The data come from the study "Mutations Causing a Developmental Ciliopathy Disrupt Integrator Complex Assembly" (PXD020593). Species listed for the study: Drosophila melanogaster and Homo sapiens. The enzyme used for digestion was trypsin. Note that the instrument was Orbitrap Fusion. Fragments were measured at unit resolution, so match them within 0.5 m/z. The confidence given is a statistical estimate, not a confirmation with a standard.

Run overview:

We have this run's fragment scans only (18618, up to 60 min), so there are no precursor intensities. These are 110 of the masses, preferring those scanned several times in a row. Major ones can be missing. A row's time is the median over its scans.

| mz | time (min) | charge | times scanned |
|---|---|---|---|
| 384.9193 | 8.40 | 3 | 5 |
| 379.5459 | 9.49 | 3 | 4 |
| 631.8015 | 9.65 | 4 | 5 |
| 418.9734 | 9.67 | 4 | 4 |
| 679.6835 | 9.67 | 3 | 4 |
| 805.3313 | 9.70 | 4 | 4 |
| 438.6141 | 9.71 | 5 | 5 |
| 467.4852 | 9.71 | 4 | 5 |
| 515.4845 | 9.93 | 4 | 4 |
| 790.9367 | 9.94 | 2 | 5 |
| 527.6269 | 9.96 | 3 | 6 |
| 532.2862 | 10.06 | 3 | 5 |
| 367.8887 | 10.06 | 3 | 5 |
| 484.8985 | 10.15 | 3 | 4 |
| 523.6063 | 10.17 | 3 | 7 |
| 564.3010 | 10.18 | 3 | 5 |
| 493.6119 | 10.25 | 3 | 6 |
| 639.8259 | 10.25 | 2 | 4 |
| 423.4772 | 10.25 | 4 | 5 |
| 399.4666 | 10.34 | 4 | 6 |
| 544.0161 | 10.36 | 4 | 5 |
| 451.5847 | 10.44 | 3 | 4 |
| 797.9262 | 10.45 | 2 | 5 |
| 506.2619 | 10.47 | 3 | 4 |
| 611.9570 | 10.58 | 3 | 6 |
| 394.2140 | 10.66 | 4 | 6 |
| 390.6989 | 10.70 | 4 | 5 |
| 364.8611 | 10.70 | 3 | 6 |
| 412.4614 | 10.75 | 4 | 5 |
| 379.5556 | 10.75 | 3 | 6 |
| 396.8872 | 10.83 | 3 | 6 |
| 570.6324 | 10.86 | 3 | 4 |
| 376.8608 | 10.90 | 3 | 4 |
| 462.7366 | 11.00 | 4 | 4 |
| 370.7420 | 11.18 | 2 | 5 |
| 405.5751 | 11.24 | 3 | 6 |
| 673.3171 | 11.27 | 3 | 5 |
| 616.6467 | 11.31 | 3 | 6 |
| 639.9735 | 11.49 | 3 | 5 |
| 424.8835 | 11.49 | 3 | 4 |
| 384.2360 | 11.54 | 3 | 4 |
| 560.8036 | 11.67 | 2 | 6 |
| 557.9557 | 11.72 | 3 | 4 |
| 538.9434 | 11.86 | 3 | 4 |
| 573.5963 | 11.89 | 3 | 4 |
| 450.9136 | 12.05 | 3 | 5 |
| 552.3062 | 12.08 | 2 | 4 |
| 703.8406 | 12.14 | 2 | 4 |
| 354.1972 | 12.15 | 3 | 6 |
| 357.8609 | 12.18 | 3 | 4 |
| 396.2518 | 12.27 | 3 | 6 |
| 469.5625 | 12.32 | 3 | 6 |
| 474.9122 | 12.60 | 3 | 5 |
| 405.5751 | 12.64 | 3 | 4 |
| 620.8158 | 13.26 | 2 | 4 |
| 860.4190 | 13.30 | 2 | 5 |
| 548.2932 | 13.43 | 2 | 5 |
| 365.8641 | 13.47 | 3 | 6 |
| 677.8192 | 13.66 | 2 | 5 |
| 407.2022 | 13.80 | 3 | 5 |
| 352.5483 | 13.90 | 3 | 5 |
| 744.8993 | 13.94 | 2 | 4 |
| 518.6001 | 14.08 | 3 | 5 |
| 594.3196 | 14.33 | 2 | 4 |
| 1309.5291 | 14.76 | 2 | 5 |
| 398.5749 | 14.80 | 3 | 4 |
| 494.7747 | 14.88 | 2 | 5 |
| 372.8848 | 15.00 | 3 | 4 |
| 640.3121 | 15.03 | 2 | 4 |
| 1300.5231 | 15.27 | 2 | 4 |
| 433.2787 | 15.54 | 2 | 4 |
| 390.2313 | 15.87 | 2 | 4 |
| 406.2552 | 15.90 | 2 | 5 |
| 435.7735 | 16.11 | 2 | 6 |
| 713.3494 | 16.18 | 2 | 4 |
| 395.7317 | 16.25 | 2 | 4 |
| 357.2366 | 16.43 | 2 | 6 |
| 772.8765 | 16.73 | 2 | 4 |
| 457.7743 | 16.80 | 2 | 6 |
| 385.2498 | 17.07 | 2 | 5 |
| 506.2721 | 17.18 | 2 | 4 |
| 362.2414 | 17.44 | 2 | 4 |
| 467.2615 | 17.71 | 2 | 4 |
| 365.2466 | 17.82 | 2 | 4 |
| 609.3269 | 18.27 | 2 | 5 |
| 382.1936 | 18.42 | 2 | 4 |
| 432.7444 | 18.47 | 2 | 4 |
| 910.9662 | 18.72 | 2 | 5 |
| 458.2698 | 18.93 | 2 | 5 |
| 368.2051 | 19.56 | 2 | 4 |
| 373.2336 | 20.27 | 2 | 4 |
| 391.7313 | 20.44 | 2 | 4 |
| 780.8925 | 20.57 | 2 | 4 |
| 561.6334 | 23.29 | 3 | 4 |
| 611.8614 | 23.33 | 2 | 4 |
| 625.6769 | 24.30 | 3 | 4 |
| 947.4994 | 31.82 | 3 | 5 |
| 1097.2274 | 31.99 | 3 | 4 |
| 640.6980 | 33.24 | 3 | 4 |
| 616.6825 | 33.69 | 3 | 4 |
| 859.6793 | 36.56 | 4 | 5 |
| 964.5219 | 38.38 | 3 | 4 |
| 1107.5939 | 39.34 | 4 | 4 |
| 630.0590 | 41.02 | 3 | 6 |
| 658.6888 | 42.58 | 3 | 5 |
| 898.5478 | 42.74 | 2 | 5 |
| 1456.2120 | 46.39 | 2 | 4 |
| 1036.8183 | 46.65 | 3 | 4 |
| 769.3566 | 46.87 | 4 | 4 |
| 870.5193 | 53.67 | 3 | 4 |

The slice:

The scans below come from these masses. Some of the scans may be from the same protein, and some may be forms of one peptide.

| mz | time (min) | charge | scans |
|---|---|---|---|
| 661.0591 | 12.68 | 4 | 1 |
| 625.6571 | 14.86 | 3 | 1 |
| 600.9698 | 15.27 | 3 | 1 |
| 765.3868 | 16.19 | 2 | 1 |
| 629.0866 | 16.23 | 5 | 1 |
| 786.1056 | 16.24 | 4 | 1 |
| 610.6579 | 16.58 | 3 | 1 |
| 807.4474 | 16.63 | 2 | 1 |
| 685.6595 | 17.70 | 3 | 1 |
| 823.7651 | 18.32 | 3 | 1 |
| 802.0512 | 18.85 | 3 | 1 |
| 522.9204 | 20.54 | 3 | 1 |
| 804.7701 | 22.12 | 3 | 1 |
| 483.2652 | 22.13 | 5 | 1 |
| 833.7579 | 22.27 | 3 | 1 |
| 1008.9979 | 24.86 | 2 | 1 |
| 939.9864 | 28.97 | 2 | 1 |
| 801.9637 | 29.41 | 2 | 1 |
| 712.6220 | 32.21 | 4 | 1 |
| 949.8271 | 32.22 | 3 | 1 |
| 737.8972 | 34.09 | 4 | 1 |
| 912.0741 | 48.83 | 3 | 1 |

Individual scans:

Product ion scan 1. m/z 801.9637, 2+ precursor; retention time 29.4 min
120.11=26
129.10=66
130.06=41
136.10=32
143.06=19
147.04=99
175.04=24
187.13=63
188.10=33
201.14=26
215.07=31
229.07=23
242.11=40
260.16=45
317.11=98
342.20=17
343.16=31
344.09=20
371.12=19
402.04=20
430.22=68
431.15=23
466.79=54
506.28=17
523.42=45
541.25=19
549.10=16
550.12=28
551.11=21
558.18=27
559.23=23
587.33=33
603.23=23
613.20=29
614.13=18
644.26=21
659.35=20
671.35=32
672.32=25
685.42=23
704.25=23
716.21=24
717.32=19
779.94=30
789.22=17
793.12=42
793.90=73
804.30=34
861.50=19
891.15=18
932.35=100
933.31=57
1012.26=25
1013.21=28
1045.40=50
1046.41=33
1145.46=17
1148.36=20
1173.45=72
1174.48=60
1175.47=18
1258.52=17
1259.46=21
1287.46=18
Explained peaks:
147.04 y1 +K
260.16 y2 +L
317.11 y3 +G
430.22 y4 +I
558.18 y5 +Q
671.35 y6 +L
603.23 b5
704.25 b6 +T
932.35 b8 +VE
466.79 b8++
1045.40 b9 +L
523.42 b9++
1173.45 b10 +Q
587.33 b10++
242.11 y2-H2O
541.25 y5-NH3
343.16 b3-H2O
129.10 a1 or y1-H2O
793.12 parent-H2O++
793.90 parent-NH3++
120.11 imm. F
431.15 y4 13C
933.31 b8 13C
1046.41 b9 13C
1174.48 b10 13C
Best candidate: RGFLETVELQIGLK
Confidence in the match: secure
Lower-ranked matches: none in contention
Protein: Large ribosomal subunit protein uL1 (RpL10Ab, Q9VTP4)

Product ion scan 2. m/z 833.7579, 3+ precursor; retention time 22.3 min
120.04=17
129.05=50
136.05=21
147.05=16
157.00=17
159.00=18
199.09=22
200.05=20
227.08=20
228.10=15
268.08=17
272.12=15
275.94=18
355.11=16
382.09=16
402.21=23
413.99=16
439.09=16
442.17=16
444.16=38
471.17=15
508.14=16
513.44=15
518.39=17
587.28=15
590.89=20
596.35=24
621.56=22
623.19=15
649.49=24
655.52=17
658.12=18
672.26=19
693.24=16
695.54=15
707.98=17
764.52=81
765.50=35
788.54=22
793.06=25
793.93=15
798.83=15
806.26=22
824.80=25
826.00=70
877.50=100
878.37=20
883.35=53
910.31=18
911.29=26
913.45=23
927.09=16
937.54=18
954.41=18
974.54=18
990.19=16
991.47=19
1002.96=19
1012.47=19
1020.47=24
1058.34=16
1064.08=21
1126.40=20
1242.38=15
Explained peaks: no ion series assigned
Best candidate: unknown

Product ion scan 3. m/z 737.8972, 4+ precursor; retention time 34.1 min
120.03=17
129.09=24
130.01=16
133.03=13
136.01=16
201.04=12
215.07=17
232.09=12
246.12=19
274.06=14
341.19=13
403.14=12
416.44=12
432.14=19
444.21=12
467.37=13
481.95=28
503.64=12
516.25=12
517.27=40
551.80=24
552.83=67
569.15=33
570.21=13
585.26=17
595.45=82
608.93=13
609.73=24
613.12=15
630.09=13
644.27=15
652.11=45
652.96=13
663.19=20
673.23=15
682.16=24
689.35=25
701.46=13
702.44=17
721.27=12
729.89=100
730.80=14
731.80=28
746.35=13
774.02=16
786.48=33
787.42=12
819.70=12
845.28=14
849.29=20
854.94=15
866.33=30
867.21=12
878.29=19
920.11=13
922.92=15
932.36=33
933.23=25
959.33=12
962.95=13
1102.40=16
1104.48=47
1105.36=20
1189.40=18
Explained peaks:
232.09 y2 +GR
432.14 y4 +SL
569.15 y5 +H
682.16 y6 +L
845.28 y7 +Y
932.36 y8 +S
1102.40 y10 +GL
551.80 y10++
1189.40 y11 +S
595.45 y11++
652.11 y12++ +L
701.46 y13++ +V
729.89 y14++ +G
786.48 y15++ +L
866.33 y16++ +C(cam)
922.92 y17++ +I
663.19 y19+++ +AA
849.29 b7
517.27 b9++ +IA
1104.48 b10 +A
552.83 b10++
689.35 b12++ +IC(cam)
673.23 b19+++
136.01 imm. Y
570.21 y5 13C
933.23 y8 13C
1105.36 b10 13C
Best candidate: KPLHEDEIAAIC(cam)LGVLSGLSYLHSLGR
Confidence in the match: secure
Lower-ranked matches: none in contention
Protein: Serine/threonine-protein kinase Tao (Tao, Q0KHQ5)

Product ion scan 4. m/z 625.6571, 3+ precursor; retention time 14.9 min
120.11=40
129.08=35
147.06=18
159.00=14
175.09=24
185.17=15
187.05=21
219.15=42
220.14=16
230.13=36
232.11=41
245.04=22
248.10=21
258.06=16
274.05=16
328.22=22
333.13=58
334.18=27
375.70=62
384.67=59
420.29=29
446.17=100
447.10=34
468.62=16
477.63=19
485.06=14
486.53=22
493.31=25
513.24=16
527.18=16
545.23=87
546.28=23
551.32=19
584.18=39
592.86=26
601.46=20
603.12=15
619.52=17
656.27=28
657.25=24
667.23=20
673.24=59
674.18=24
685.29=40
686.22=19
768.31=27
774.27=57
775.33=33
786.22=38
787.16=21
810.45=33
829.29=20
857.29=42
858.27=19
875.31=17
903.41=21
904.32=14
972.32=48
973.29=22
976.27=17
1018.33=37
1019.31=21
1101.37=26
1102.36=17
Explained peaks:
175.09 y1 +R
232.11 y2 +G
333.13 y3 +T
446.17 y4 +L
545.23 y5 +V
673.24 y6 +Q
774.27 y7 +T
903.41 y8 +E
1018.33 y9 +D
513.24 b5
584.18 b6 +A
685.29 b7 +T
786.22 b8 +T
857.29 b9 +A
972.32 b10 +D
486.53 b10++
1101.37 b11 +E
551.32 b11++
527.18 y5-H2O
656.27 y6-NH3
667.23 b7-H2O
768.31 b8-H2O
420.29 b9-H2O++
477.63 b10-H2O++
592.86 b12-H2O++
129.08 a1
619.52 parent-H2O+++
447.10 y4 13C
546.28 y5 13C
674.18 y6 13C
686.22 b7 13C
775.33 y7 13C
787.16 b8 13C
858.27 b9 13C
904.32 y8 13C
973.29 b10 13C
1019.31 y9 13C
1102.36 b11 13C
Best candidate: RPTASATTADETQVLTGR
Confidence in the match: secure
Lower-ranked matches: none in contention
Protein: AT29009p (CG9028, Q32KC5)

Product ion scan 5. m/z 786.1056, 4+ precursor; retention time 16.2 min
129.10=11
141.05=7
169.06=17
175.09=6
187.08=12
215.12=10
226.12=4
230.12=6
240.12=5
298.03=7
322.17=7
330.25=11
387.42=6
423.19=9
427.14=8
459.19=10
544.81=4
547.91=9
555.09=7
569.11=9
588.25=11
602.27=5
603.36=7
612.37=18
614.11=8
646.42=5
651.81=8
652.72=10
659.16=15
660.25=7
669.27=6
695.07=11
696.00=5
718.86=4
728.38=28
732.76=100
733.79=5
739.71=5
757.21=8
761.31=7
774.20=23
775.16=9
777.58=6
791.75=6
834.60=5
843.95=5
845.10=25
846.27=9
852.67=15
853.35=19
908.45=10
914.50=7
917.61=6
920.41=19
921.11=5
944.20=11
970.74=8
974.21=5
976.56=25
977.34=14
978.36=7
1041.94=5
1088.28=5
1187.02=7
Explained peaks:
175.09 y1 +R
322.17 y2 +F
459.19 y3 +H
230.12 y3++
588.25 y4 +E
659.16 y5 +A
330.25 y5++
774.20 y6 +D
845.10 y7 +A
423.19 y7++
974.21 y8 +E
1088.28 y9 +N
544.81 y9++
602.27 y10++ +D
652.72 y11++ +T
739.71 y13++ +SS
853.35 y15++ +PE
569.11 y15+++
917.61 y16++ +E
1187.02 y20++
791.75 y20+++
920.41 y23+++ +EEK
944.20 y24+++ +A
215.12 b2 +VD
757.21 y6-NH3
908.45 y16-H2O++
187.08 a2
976.56 y25+++ or b9-H2O
660.25 y5 13C
775.16 y6 13C
846.27 y7 13C
Best candidate: VDPAEEKPQWKEPESSTDNEADAEHFR
Confidence in the match: secure
Lower-ranked matches: none in contention
Protein: Nucleosome assembly protein NAP-1 (Nap1, Q24150)

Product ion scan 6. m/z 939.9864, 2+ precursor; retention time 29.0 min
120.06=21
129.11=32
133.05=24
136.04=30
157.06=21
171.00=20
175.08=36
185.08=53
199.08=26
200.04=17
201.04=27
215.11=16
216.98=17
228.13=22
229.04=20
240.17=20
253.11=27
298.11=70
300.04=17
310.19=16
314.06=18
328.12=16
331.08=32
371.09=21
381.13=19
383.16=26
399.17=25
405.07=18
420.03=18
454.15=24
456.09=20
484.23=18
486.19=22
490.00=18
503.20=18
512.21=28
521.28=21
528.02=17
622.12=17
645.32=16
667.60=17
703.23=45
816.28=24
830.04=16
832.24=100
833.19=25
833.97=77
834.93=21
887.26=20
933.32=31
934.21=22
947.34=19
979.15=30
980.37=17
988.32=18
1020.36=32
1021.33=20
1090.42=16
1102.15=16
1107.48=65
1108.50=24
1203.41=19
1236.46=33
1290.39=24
Explained peaks:
175.08 y1 +R
420.03 y3 +NM
622.12 y5 +TT
832.24 y7 +PL
933.32 y8 +T
1020.36 y9 +S
1107.48 y10 +S
1236.46 y11 +E
185.08 b2 +LA
298.11 b3 +L
512.21 b5 +LT
1090.42 y10-NH3
157.06 a2
383.16 a4
484.23 a5
833.19 y7 13C
934.21 y8 13C
1021.33 y9 13C
1108.50 y10 13C
Best candidate: LALLTMESSTPLTTNMR
Confidence in the match: secure
Lower-ranked matches: none in contention
Protein: AT29009p (CG9028, Q32KC5)

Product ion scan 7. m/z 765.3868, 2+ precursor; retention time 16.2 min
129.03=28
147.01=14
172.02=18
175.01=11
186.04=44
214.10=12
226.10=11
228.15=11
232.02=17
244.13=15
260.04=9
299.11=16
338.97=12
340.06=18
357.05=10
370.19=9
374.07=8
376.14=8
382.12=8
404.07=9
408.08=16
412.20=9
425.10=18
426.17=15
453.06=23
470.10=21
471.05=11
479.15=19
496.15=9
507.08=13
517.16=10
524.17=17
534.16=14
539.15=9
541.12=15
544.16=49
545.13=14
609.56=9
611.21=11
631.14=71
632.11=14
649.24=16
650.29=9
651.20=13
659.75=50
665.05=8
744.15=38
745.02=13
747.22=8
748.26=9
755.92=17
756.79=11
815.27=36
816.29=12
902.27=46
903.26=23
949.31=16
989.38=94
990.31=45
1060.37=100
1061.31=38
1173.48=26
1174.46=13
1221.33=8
Explained peaks:
175.01 y1 +R
376.14 y3 +SN
544.16 y5 +PA
631.14 y6 +S
744.15 y7 +L
815.27 y8 +A
408.08 y8++
902.27 y9 +S
989.38 y10 +S
1060.37 y11 +A
1173.48 y12 +L
172.02 b2 +GN
357.05 b4 +AN
470.10 b5 +L
541.12 b6 +A
338.97 b4-H2O
340.06 b4-NH3
453.06 b5-NH3
524.17 b6-NH3
611.21 b7-NH3
545.13 y5 13C
632.11 y6 13C
745.02 y7 13C
816.29 y8 13C
903.26 y9 13C
990.31 y10 13C
1061.31 y11 13C
1174.46 y12 13C
Best candidate: GNANLASSALSPASNR
Confidence in the match: secure
Lower-ranked matches: none in contention
Protein: FI16743p1 (Dmel\CG8490, A1Z8X0)

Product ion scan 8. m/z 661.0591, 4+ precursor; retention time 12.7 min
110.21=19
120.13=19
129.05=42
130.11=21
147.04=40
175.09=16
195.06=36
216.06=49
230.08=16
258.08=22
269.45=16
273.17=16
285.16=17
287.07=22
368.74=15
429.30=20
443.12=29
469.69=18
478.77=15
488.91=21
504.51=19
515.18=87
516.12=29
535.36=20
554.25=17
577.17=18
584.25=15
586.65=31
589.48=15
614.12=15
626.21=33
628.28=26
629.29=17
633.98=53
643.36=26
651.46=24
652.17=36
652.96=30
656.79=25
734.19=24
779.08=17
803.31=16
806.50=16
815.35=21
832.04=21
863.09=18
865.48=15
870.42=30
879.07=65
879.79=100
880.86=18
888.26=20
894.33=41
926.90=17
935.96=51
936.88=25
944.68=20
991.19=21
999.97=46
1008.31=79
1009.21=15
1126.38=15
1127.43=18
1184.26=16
Explained peaks:
147.04 y1 +K
515.18 y5
643.36 y6 +Q
779.08 y13++
879.07 y15++ +AE
285.16 b2 +FH
478.77 b8++
815.35 b13++
879.79 b14++ +E
935.96 b15++ +L
999.97 b16++ +Q
129.05 y1-H2O
926.90 b15-H2O++
258.08 y2-H2O or y5++
443.12 b7++ or y8++
586.65 b14+++ or y15+++
656.79 parent-H2O++++
110.21 imm. H
516.12 y5 13C
Best candidate: FHRDEAEAEEREEELQQPAAEK
Confidence in the match: secure
Lower-ranked matches: none in contention
Protein: AT29009p (CG9028, Q32KC5)

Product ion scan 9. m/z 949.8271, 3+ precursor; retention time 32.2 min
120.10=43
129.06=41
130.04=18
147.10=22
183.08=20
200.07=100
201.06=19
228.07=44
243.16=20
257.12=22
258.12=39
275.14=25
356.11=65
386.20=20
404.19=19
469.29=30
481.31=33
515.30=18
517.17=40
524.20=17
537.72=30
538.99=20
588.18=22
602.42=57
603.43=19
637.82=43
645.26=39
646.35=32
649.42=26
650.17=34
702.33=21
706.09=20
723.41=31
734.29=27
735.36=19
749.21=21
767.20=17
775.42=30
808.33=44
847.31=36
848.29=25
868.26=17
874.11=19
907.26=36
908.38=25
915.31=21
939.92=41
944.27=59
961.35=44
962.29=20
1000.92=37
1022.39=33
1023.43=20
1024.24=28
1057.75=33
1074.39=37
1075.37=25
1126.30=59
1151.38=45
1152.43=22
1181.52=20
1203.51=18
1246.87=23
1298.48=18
Explained peaks:
147.10 y1 +K
275.14 y2 +Q
404.19 y3 +E
517.17 y4 +L
645.26 y5 +K
808.33 y6 +Y
907.26 y7 +V
1022.39 y8 +D
1151.38 y9 +E
1298.48 y10 +F
723.41 y11++ +F
1000.92 y16++
1057.75 y17++ +L
1126.30 y18++ +H
1246.87 y20++ +LQ
874.11 y21+++ +Q
228.07 b2 +NL
356.11 b3 +Q
734.29 b6 +LQH
847.31 b7 +L
961.35 b8 +N
481.31 b8++
1074.39 b9 +I
537.72 b9++
1203.51 b10 +E
602.42 b10++
637.82 b11++ +A
702.33 b12++ +Q
775.42 b13++ +F
200.07 a2
120.10 imm. F
848.29 b7 13C
908.38 y7 13C
962.29 b8 13C
1023.43 y8 13C
1075.37 b9 13C
1152.43 y9 13C
Best candidate: NLQLQHLNIEAQFFEDVYKLEQK
Confidence in the match: secure
Lower-ranked matches: none in contention
Protein: Nucleosome assembly protein NAP-1 (Nap1, Q24150)

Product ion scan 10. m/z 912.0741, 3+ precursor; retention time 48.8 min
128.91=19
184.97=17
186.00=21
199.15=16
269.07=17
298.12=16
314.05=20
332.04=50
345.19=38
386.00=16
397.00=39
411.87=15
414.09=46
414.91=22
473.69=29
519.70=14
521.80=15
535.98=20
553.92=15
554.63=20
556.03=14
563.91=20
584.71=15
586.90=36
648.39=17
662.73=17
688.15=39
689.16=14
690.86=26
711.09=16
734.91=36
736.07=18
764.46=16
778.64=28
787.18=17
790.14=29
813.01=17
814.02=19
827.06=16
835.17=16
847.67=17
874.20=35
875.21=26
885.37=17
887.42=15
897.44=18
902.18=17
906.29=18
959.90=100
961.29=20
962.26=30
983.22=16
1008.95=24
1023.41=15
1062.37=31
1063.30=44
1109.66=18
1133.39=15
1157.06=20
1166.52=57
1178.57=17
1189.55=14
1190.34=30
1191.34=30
Explained peaks: no ion series assigned
Best candidate: unidentified

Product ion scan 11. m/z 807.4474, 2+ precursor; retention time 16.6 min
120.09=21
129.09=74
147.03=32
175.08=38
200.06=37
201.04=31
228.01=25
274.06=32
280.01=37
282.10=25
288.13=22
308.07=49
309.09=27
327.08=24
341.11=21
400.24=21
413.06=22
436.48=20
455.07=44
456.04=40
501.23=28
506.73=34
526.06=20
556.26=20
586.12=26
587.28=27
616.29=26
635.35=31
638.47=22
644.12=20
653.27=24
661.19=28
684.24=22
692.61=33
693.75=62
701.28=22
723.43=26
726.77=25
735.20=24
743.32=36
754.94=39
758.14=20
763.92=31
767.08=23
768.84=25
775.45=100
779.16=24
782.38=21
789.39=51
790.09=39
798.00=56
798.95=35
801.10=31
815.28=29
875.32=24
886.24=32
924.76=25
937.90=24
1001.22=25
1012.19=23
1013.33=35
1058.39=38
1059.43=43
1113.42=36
Explained peaks:
147.03 y1 +K
587.28 y5
644.12 y6 +G
743.32 y7 +V
1113.42 y11
693.75 y13++ +LC(cam)
228.01 b2 +KV
341.11 b3 +L
501.23 b4 +C(cam)
701.28 b6 +LS
129.09 y1-H2O
684.24 b6-NH3
782.38 b7-H2O
200.06 a2
Best candidate: KVLC(cam)LSVAVGHVGM(ox)K
Confidence in the match: secure
Lower-ranked matches: none in contention
Protein: Large ribosomal subunit protein uL1 (RpL10Ab, Q9VTP4)

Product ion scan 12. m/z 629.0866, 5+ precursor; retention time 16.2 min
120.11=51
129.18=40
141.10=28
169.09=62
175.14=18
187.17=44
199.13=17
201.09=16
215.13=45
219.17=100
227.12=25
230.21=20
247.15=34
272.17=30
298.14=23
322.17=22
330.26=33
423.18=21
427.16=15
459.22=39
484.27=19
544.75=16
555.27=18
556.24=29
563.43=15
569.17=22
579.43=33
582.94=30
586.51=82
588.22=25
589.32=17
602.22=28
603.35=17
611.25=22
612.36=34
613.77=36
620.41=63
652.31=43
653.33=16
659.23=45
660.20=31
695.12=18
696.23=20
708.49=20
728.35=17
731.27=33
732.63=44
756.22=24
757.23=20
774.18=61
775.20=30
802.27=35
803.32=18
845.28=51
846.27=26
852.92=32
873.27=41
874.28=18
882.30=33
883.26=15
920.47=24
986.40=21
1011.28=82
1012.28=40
The same neutral mass as scan 5, in a different charge state and at about the same time. Recurring here: scan 5's y6, y7, y7++, y9++, y10++, y15++, y15+++ and y23+++.
Explained peaks:
175.14 y1 +R
322.17 y2 +F
459.22 y3 +H
230.21 y3++
588.22 y4 +E
659.23 y5 +A
330.26 y5++
774.18 y6 +D
845.28 y7 +A
423.18 y7++
544.75 y9++ +NE
602.22 y10++ +D
696.23 y12++ +ST
852.92 y15++ +PES
569.17 y15+++
920.47 y23+++
215.13 b2 +VD
756.22 y6-H2O
187.17 a2
120.11 imm. F
775.20 y6 13C
846.27 y7 13C
Best candidate: VDPAEEKPQWKEPESSTDNEADAEHFR
Confidence in the match: secure
Lower-ranked matches: none in contention
Protein: Nucleosome assembly protein NAP-1 (Nap1, Q24150)

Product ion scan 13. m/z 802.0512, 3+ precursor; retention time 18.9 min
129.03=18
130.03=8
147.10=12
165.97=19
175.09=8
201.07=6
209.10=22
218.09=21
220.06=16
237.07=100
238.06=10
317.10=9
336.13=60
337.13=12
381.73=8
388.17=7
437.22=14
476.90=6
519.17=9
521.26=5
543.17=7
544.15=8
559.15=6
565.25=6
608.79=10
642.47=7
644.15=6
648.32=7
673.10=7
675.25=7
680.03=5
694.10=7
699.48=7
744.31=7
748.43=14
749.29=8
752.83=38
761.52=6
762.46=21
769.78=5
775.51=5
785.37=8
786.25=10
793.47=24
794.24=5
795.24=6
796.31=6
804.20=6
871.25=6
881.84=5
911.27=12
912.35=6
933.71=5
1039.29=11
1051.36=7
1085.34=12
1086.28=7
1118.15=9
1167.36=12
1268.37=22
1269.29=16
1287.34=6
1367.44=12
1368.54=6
Explained peaks:
147.10 y1 +K
786.25 b7
437.22 b8++ +S
680.03 b13++
793.47 b16-H2O++
129.03 a1 or y1-H2O
Best candidate: RDQTTAISNNADASASNYLTYK
Confidence in the match: probable
Lower-ranked matches: none in contention
Protein: AT29009p (CG9028, Q32KC5)

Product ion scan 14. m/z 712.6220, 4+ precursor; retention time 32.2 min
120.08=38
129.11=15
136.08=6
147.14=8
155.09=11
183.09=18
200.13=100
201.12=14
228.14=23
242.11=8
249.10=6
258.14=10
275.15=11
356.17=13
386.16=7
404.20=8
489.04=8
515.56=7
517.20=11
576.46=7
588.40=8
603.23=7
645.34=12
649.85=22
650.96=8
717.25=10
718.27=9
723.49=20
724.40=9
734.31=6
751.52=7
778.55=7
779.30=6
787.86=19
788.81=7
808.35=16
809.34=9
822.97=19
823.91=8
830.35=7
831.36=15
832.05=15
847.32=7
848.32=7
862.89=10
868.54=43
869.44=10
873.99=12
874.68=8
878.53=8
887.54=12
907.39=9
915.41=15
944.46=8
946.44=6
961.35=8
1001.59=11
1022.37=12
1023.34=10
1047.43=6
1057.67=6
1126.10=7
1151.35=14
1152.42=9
The same neutral mass as scan 9, in a different charge state and at about the same time. Recurring here: that scan's y4, y5, y6, y7, y8, y11++, y17++ and y18++.
Explained peaks:
147.14 y1 +K
275.15 y2 +Q
404.20 y3 +E
517.20 y4 +L
645.34 y5 +K
808.35 y6 +Y
907.39 y7 +V
1022.37 y8 +D
576.46 y9++ +E
649.85 y10++ +F
723.49 y11++ +F
822.97 y13++ +AQ
887.54 y14++ +E
1057.67 y17++ +LNI
1126.10 y18++ +H
228.14 b2 +NL
356.17 b3 +Q
734.31 b6 +LQH
847.32 b7 +L
961.35 b8 +N
258.14 y2-NH3
386.16 y3-H2O
878.53 y14-H2O++
717.25 b6-NH3
830.35 b7-NH3
200.13 a2
787.86 y12++ or y19-H2O+++
120.08 imm. F
136.08 imm. Y
809.34 y6 13C
Best candidate: NLQLQHLNIEAQFFEDVYKLEQK
Confidence in the match: secure
Lower-ranked matches: none in contention
Protein: Nucleosome assembly protein NAP-1 (Nap1, Q24150)

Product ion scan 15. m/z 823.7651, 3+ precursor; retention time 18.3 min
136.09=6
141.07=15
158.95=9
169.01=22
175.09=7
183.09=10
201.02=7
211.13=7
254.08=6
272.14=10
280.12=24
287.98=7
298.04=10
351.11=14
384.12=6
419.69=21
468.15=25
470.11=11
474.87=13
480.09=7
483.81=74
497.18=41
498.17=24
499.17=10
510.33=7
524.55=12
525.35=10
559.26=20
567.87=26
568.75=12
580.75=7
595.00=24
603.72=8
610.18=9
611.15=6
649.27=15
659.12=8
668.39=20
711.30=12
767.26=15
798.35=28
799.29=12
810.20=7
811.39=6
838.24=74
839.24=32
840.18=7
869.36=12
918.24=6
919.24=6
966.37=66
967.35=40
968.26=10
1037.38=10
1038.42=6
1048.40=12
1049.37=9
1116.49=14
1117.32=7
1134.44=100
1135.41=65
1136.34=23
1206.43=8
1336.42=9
Explained peaks:
175.09 y1 +R
272.14 y2 +P
201.02 y3++ +Q
497.18 y4 +P
610.18 y5 +L
711.30 y6 +T
798.35 y7 +S
869.36 y8 +A
966.37 y9 +P
483.81 y9++
1037.38 y10 +A
1134.44 y11 +P
567.87 y11++
767.26 b6
384.12 b6++
838.24 b7 +A
419.69 b7++
468.15 b8++ +P
1048.40 b9 +L
524.55 b9++
1206.43 b11 +SA
603.72 b11++
668.39 b12++ +E
480.09 y4-NH3
1116.49 y11-H2O
918.24 b8-NH3
810.20 a7
799.29 y7 13C
839.24 b7 13C
967.35 y9 13C
1038.42 y10 13C
1049.37 b9 13C
1117.32 y11-H2O 13C
Best candidate: RPQQQEAPLSAEPAPASTLPQPR
Confidence in the match: secure
Lower-ranked matches: none in contention
Protein: AT29009p (CG9028, Q32KC5)

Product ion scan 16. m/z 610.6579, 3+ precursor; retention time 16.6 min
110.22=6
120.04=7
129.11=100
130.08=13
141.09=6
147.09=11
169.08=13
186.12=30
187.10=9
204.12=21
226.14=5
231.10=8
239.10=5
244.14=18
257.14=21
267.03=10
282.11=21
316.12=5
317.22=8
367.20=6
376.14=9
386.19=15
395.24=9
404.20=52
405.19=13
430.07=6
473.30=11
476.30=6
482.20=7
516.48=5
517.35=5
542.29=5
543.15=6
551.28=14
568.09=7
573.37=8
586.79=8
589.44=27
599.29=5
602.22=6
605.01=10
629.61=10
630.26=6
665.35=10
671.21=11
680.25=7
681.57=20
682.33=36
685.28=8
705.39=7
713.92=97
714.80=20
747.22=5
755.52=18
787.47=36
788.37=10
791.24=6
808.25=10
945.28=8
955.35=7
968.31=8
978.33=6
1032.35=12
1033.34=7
Explained peaks:
147.09 y1 +K
204.12 y2 +G
317.22 y3 +I
551.28 y5 +SM(ox)
680.25 y6 +E
808.25 y7 +Q
945.28 y8 +H
1032.35 y9 +S
573.37 y10++ +L
630.26 y11++ +L
665.35 y12++ +A
713.92 y13++ +P
787.47 y14++ +F
257.14 b3 +AGK
404.20 b4 +F
685.28 b7 +PAL
186.12 y2-H2O
239.10 b3-H2O
386.19 b4-H2O
473.30 y8++ or a5
605.01 parent-H2O+++
120.04 imm. F
405.19 b4 13C
1033.34 y9 13C
Best candidate: AGKFPALLSHQESM(ox)IGK
Confidence in the match: secure
Lower-ranked matches: none in contention
Protein: Large ribosomal subunit protein uL1 (RpL10Ab, Q9VTP4)

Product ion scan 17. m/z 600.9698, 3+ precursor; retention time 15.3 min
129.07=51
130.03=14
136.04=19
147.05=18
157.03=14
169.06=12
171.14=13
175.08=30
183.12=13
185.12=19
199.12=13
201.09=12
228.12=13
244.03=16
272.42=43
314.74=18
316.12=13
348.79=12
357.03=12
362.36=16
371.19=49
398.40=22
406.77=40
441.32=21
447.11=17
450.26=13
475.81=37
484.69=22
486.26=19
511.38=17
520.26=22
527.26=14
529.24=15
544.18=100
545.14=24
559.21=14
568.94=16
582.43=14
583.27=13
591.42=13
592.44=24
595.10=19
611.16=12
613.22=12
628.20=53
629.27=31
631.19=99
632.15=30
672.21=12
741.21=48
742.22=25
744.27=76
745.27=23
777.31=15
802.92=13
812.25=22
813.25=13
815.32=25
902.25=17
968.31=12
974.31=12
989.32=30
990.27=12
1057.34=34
Compared with scan 7, the neutral mass is about 271.13 Da heavier. Shared peaks include scan 7's y1, y5, y6, y7, y8, y9 and y10. Shifted by that mass: scan 7's b4 to 628.20 (b6 here), b5 to 741.21 (b7 here), b6 to 812.25 (b8 here).
Explained peaks:
175.08 y1 +R
447.11 y4 +ASN
544.18 y5 +P
631.19 y6 +S
316.12 y6++
744.27 y7 +L
815.32 y8 +A
902.25 y9 +S
989.32 y10 +S
628.20 b6
314.74 b6++
741.21 b7 +L
371.19 b7++
812.25 b8 +A
406.77 b8++
450.26 b9++ +S
1057.34 b11 +SA
529.24 b11++
157.03 y1-H2O
613.22 y6-H2O
611.16 b6-NH3
968.31 b10-H2O
484.69 b10-H2O++
520.26 b11-H2O++
244.03 a2
595.10 parent-H2O+++
545.14 y5 13C
632.15 y6 13C
742.22 b7 13C
745.27 y7 13C
813.25 b8 13C
990.27 y10 13C
Best candidate: DRGNANLASSALSPASNR
Confidence in the match: secure
Lower-ranked matches: none in contention
Protein: FI16743p1 (Dmel\CG8490, A1Z8X0)

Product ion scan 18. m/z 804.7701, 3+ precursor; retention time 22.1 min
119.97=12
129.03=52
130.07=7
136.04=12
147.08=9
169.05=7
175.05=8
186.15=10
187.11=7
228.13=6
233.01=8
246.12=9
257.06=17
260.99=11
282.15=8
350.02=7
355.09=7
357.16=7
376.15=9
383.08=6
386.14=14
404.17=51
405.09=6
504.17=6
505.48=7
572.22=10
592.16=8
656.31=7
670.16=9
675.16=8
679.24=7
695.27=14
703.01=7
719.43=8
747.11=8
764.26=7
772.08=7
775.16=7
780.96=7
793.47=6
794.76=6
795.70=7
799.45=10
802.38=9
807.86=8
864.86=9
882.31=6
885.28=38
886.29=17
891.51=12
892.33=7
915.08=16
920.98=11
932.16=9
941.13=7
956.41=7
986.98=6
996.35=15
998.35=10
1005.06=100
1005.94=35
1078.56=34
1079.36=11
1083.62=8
Against scan 16, the neutral mass is about 582.34 Da heavier. The peaks in common include that scan's b3, b4 and y1. Moved by the same mass, divided by the ion's charge: scan 16's y10++ to 864.86 (y15++ here), y11++ to 920.98 (y16++ here), y12++ to 956.41 (y17++ here), y13++ to 1005.06 (y18++ here), y14++ to 1078.56 (y19++ here).
Explained peaks:
147.08 y1 +K
246.12 y2 +V
504.17 y4 +EE
802.38 y7 +GKI
764.26 y13++
807.86 y14++ +S
864.86 y15++ +L
920.98 y16++ +L
956.41 y17++ +A
1005.06 y18++ +P
1078.56 y19++ +F
719.43 y19+++
257.06 b3 +AGK
404.17 b4 +F
572.22 b6 +PA
885.28 b9 +LLS
228.13 y2-H2O
357.16 y3-H2O
386.14 b4-H2O
376.15 a4
129.03 b2 or y1-H2O
119.97 imm. F
405.09 b4 13C
886.29 b9 13C
Best candidate: AGKFPALLSHQESMIGKIEEVK
Confidence in the match: secure
Lower-ranked matches: none in contention
Protein: Large ribosomal subunit protein uL1 (RpL10Ab, Q9VTP4)

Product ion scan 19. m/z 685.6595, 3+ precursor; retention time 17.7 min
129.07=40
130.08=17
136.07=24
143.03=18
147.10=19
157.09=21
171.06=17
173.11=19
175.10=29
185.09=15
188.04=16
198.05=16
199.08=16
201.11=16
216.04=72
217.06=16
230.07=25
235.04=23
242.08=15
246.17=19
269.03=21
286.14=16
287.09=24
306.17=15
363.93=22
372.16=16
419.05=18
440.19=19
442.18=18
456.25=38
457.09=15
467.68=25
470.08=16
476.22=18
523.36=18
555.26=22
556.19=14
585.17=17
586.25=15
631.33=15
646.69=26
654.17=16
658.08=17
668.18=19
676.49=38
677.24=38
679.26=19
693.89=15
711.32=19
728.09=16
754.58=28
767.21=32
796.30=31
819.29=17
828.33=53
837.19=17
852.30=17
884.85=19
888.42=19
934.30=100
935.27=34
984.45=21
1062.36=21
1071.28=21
Explained peaks:
175.10 y1 +R
456.25 y4 +PAI
585.17 y5 +E
934.30 y8 +PHD
467.68 y8++
646.69 y11++ +MVQ
711.32 y12++ +E
828.33 y14++ +M(ox)S
216.04 b2 +NT
287.09 b3 +A
157.09 y1-H2O
198.05 b2-H2O
269.03 b3-H2O
188.04 a2
372.16 a4
819.29 y14-H2O++ or y7-H2O
884.85 y15++ or b16++
457.09 y4 13C
935.27 y8 13C
Best candidate: NTAIM(ox)SEMVQPHDEPAIR
Confidence in the match: probable
Lower-ranked matches: none in contention
Protein: Nucleosome assembly protein NAP-1 (Nap1, Q24150)

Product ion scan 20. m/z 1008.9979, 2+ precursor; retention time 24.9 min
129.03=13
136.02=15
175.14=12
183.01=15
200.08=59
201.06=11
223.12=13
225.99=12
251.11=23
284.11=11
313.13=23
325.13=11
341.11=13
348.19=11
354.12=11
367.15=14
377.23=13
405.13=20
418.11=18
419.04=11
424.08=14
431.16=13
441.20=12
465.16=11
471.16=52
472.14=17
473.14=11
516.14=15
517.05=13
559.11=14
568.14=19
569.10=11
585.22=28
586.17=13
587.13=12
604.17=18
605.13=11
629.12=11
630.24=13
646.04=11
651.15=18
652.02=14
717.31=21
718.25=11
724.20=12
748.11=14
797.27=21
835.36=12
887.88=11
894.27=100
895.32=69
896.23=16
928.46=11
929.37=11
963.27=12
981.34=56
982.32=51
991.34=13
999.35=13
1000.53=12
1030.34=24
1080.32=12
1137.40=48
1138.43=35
Explained peaks: no ion series assigned
Best candidate: unassigned

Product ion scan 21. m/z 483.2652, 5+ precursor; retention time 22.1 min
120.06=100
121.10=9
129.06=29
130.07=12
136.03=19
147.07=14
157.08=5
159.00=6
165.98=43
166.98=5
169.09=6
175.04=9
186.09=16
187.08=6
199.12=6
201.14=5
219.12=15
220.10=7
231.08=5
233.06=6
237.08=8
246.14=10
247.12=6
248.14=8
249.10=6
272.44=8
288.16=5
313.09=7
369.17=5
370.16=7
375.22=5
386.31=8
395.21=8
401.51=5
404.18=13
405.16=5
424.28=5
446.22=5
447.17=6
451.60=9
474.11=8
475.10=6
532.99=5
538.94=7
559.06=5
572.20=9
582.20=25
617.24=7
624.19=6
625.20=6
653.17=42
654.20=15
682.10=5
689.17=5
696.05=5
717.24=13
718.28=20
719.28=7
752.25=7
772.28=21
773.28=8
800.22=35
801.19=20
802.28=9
Same neutral mass as scan 18, in a different charge state and at about the same time. Recurring here: that scan's b4, b6, y1 and y2.
Explained peaks:
147.07 y1 +K
246.14 y2 +V
375.22 y3 +E
617.24 y5 +IE
404.18 b4
572.20 b6 +PA
129.06 b2 or y1-H2O
120.06 imm. F
405.16 b4 13C
Best candidate: AGKFPALLSHQESMIGKIEEVK
Confidence in the match: secure
Lower-ranked matches: none in contention
Protein: Large ribosomal subunit protein uL1 (RpL10Ab, Q9VTP4)

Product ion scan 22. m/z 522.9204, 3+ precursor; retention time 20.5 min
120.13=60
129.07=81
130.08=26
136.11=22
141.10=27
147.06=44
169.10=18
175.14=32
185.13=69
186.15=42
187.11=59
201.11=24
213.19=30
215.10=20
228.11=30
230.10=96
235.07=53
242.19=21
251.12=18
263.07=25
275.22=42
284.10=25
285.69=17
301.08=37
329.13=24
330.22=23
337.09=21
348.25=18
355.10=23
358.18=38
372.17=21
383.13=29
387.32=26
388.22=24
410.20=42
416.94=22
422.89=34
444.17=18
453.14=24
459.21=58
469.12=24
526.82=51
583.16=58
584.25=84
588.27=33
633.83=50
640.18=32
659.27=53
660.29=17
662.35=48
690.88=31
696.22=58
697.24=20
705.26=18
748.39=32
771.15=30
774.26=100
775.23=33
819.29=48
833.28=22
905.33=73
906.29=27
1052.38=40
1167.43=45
Explained peaks:
147.06 y1 +K
275.22 y2 +K
459.21 y4 +AL
230.10 y4++
588.27 y5 +E
659.27 y6 +A
774.26 y7 +D
905.33 y8 +M
453.14 y8++
1052.38 y9 +F
526.82 y9++
1167.43 y10 +D
584.25 y10++
633.83 y11++ +V
422.89 y11+++
690.88 y12++ +N
748.39 y13++ +N(deam)
187.11 b2 +AN(deam)
301.08 b3 +N
662.35 b6 +VDF
129.07 y1-H2O
444.17 y8-H2O++
284.10 b3-NH3
383.13 b4-NH3
372.17 a4
120.13 imm. F
660.29 y6 13C
775.23 y7 13C
906.29 y8 13C
Best candidate: AN(deam)NVDFMDAEALKK
Confidence in the match: uncertain
Lower-ranked matches: ANN(deam)VDFMDAEALKK [uncertain]
Protein: Large ribosomal subunit protein uL1 (RpL10Ab, Q9VTP4)

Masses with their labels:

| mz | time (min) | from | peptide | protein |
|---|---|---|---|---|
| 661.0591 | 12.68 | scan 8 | FHRDEAEAEEREEELQQPAAEK | AT29009p (Q32KC5) |
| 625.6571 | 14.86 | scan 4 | RPTASATTADETQVLTGR | AT29009p (Q32KC5) |
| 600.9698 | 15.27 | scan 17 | DRGNANLASSALSPASNR | FI16743p1 (A1Z8X0) |
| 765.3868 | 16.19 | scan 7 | GNANLASSALSPASNR | FI16743p1 (A1Z8X0) |
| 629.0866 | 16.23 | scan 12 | VDPAEEKPQWKEPESSTDNEADAEHFR | Nap1 |
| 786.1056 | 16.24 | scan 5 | VDPAEEKPQWKEPESSTDNEADAEHFR | Nap1 |
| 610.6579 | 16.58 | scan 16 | AGKFPALLSHQESM(ox)IGK | RpL10Ab |
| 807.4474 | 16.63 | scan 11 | KVLC(cam)LSVAVGHVGM(ox)K | RpL10Ab |
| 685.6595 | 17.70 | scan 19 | NTAIM(ox)SEMVQPHDEPAIR | Nap1 |
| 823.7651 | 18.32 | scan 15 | RPQQQEAPLSAEPAPASTLPQPR | AT29009p (Q32KC5) |
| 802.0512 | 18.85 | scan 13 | RDQTTAISNNADASASNYLTYK | AT29009p (Q32KC5) |
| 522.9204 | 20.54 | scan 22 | AN(deam)NVDFMDAEALKK (site uncertain) | RpL10Ab |
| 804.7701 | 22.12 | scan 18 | AGKFPALLSHQESMIGKIEEVK | RpL10Ab |
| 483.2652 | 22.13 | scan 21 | AGKFPALLSHQESMIGKIEEVK | RpL10Ab |
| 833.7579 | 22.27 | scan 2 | not assigned | - |
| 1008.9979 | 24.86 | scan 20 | not assigned | - |
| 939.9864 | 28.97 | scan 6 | LALLTMESSTPLTTNMR | AT29009p (Q32KC5) |
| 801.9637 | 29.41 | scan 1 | RGFLETVELQIGLK | RpL10Ab |
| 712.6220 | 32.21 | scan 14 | NLQLQHLNIEAQFFEDVYKLEQK | Nap1 |
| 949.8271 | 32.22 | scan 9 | NLQLQHLNIEAQFFEDVYKLEQK | Nap1 |
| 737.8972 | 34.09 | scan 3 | KPLHEDEIAAIC(cam)LGVLSGLSYLHSLGR | Tao |
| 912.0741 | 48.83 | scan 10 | not assigned | - |

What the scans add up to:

- Scans 1, 11, 16, 18, 21 and 22: 5 peptides of Large ribosomal subunit protein uL1 (RpL10Ab, Q9VTP4). These scans cover residues 26-39, 79-92, 131-152 and 161-175 of its 217 residues.
- Scans 4, 6, 8, 13 and 15: 5 peptides of AT29009p (CG9028, Q32KC5). These scans cover residues 208-225, 252-268, 416-437, 599-620 and 631-653 of its 891 residues.
- Scans 5, 9, 12, 14 and 19: 3 peptides of Nucleosome assembly protein NAP-1 (Nap1, Q24150). These scans cover residues 62-84, 104-130 and 156-173 of its 370 residues.
- Scans 7 and 17: 2 peptides of FI16743p1 (Dmel\CG8490, A1Z8X0). These scans cover residues 180-197 of its 211 residues.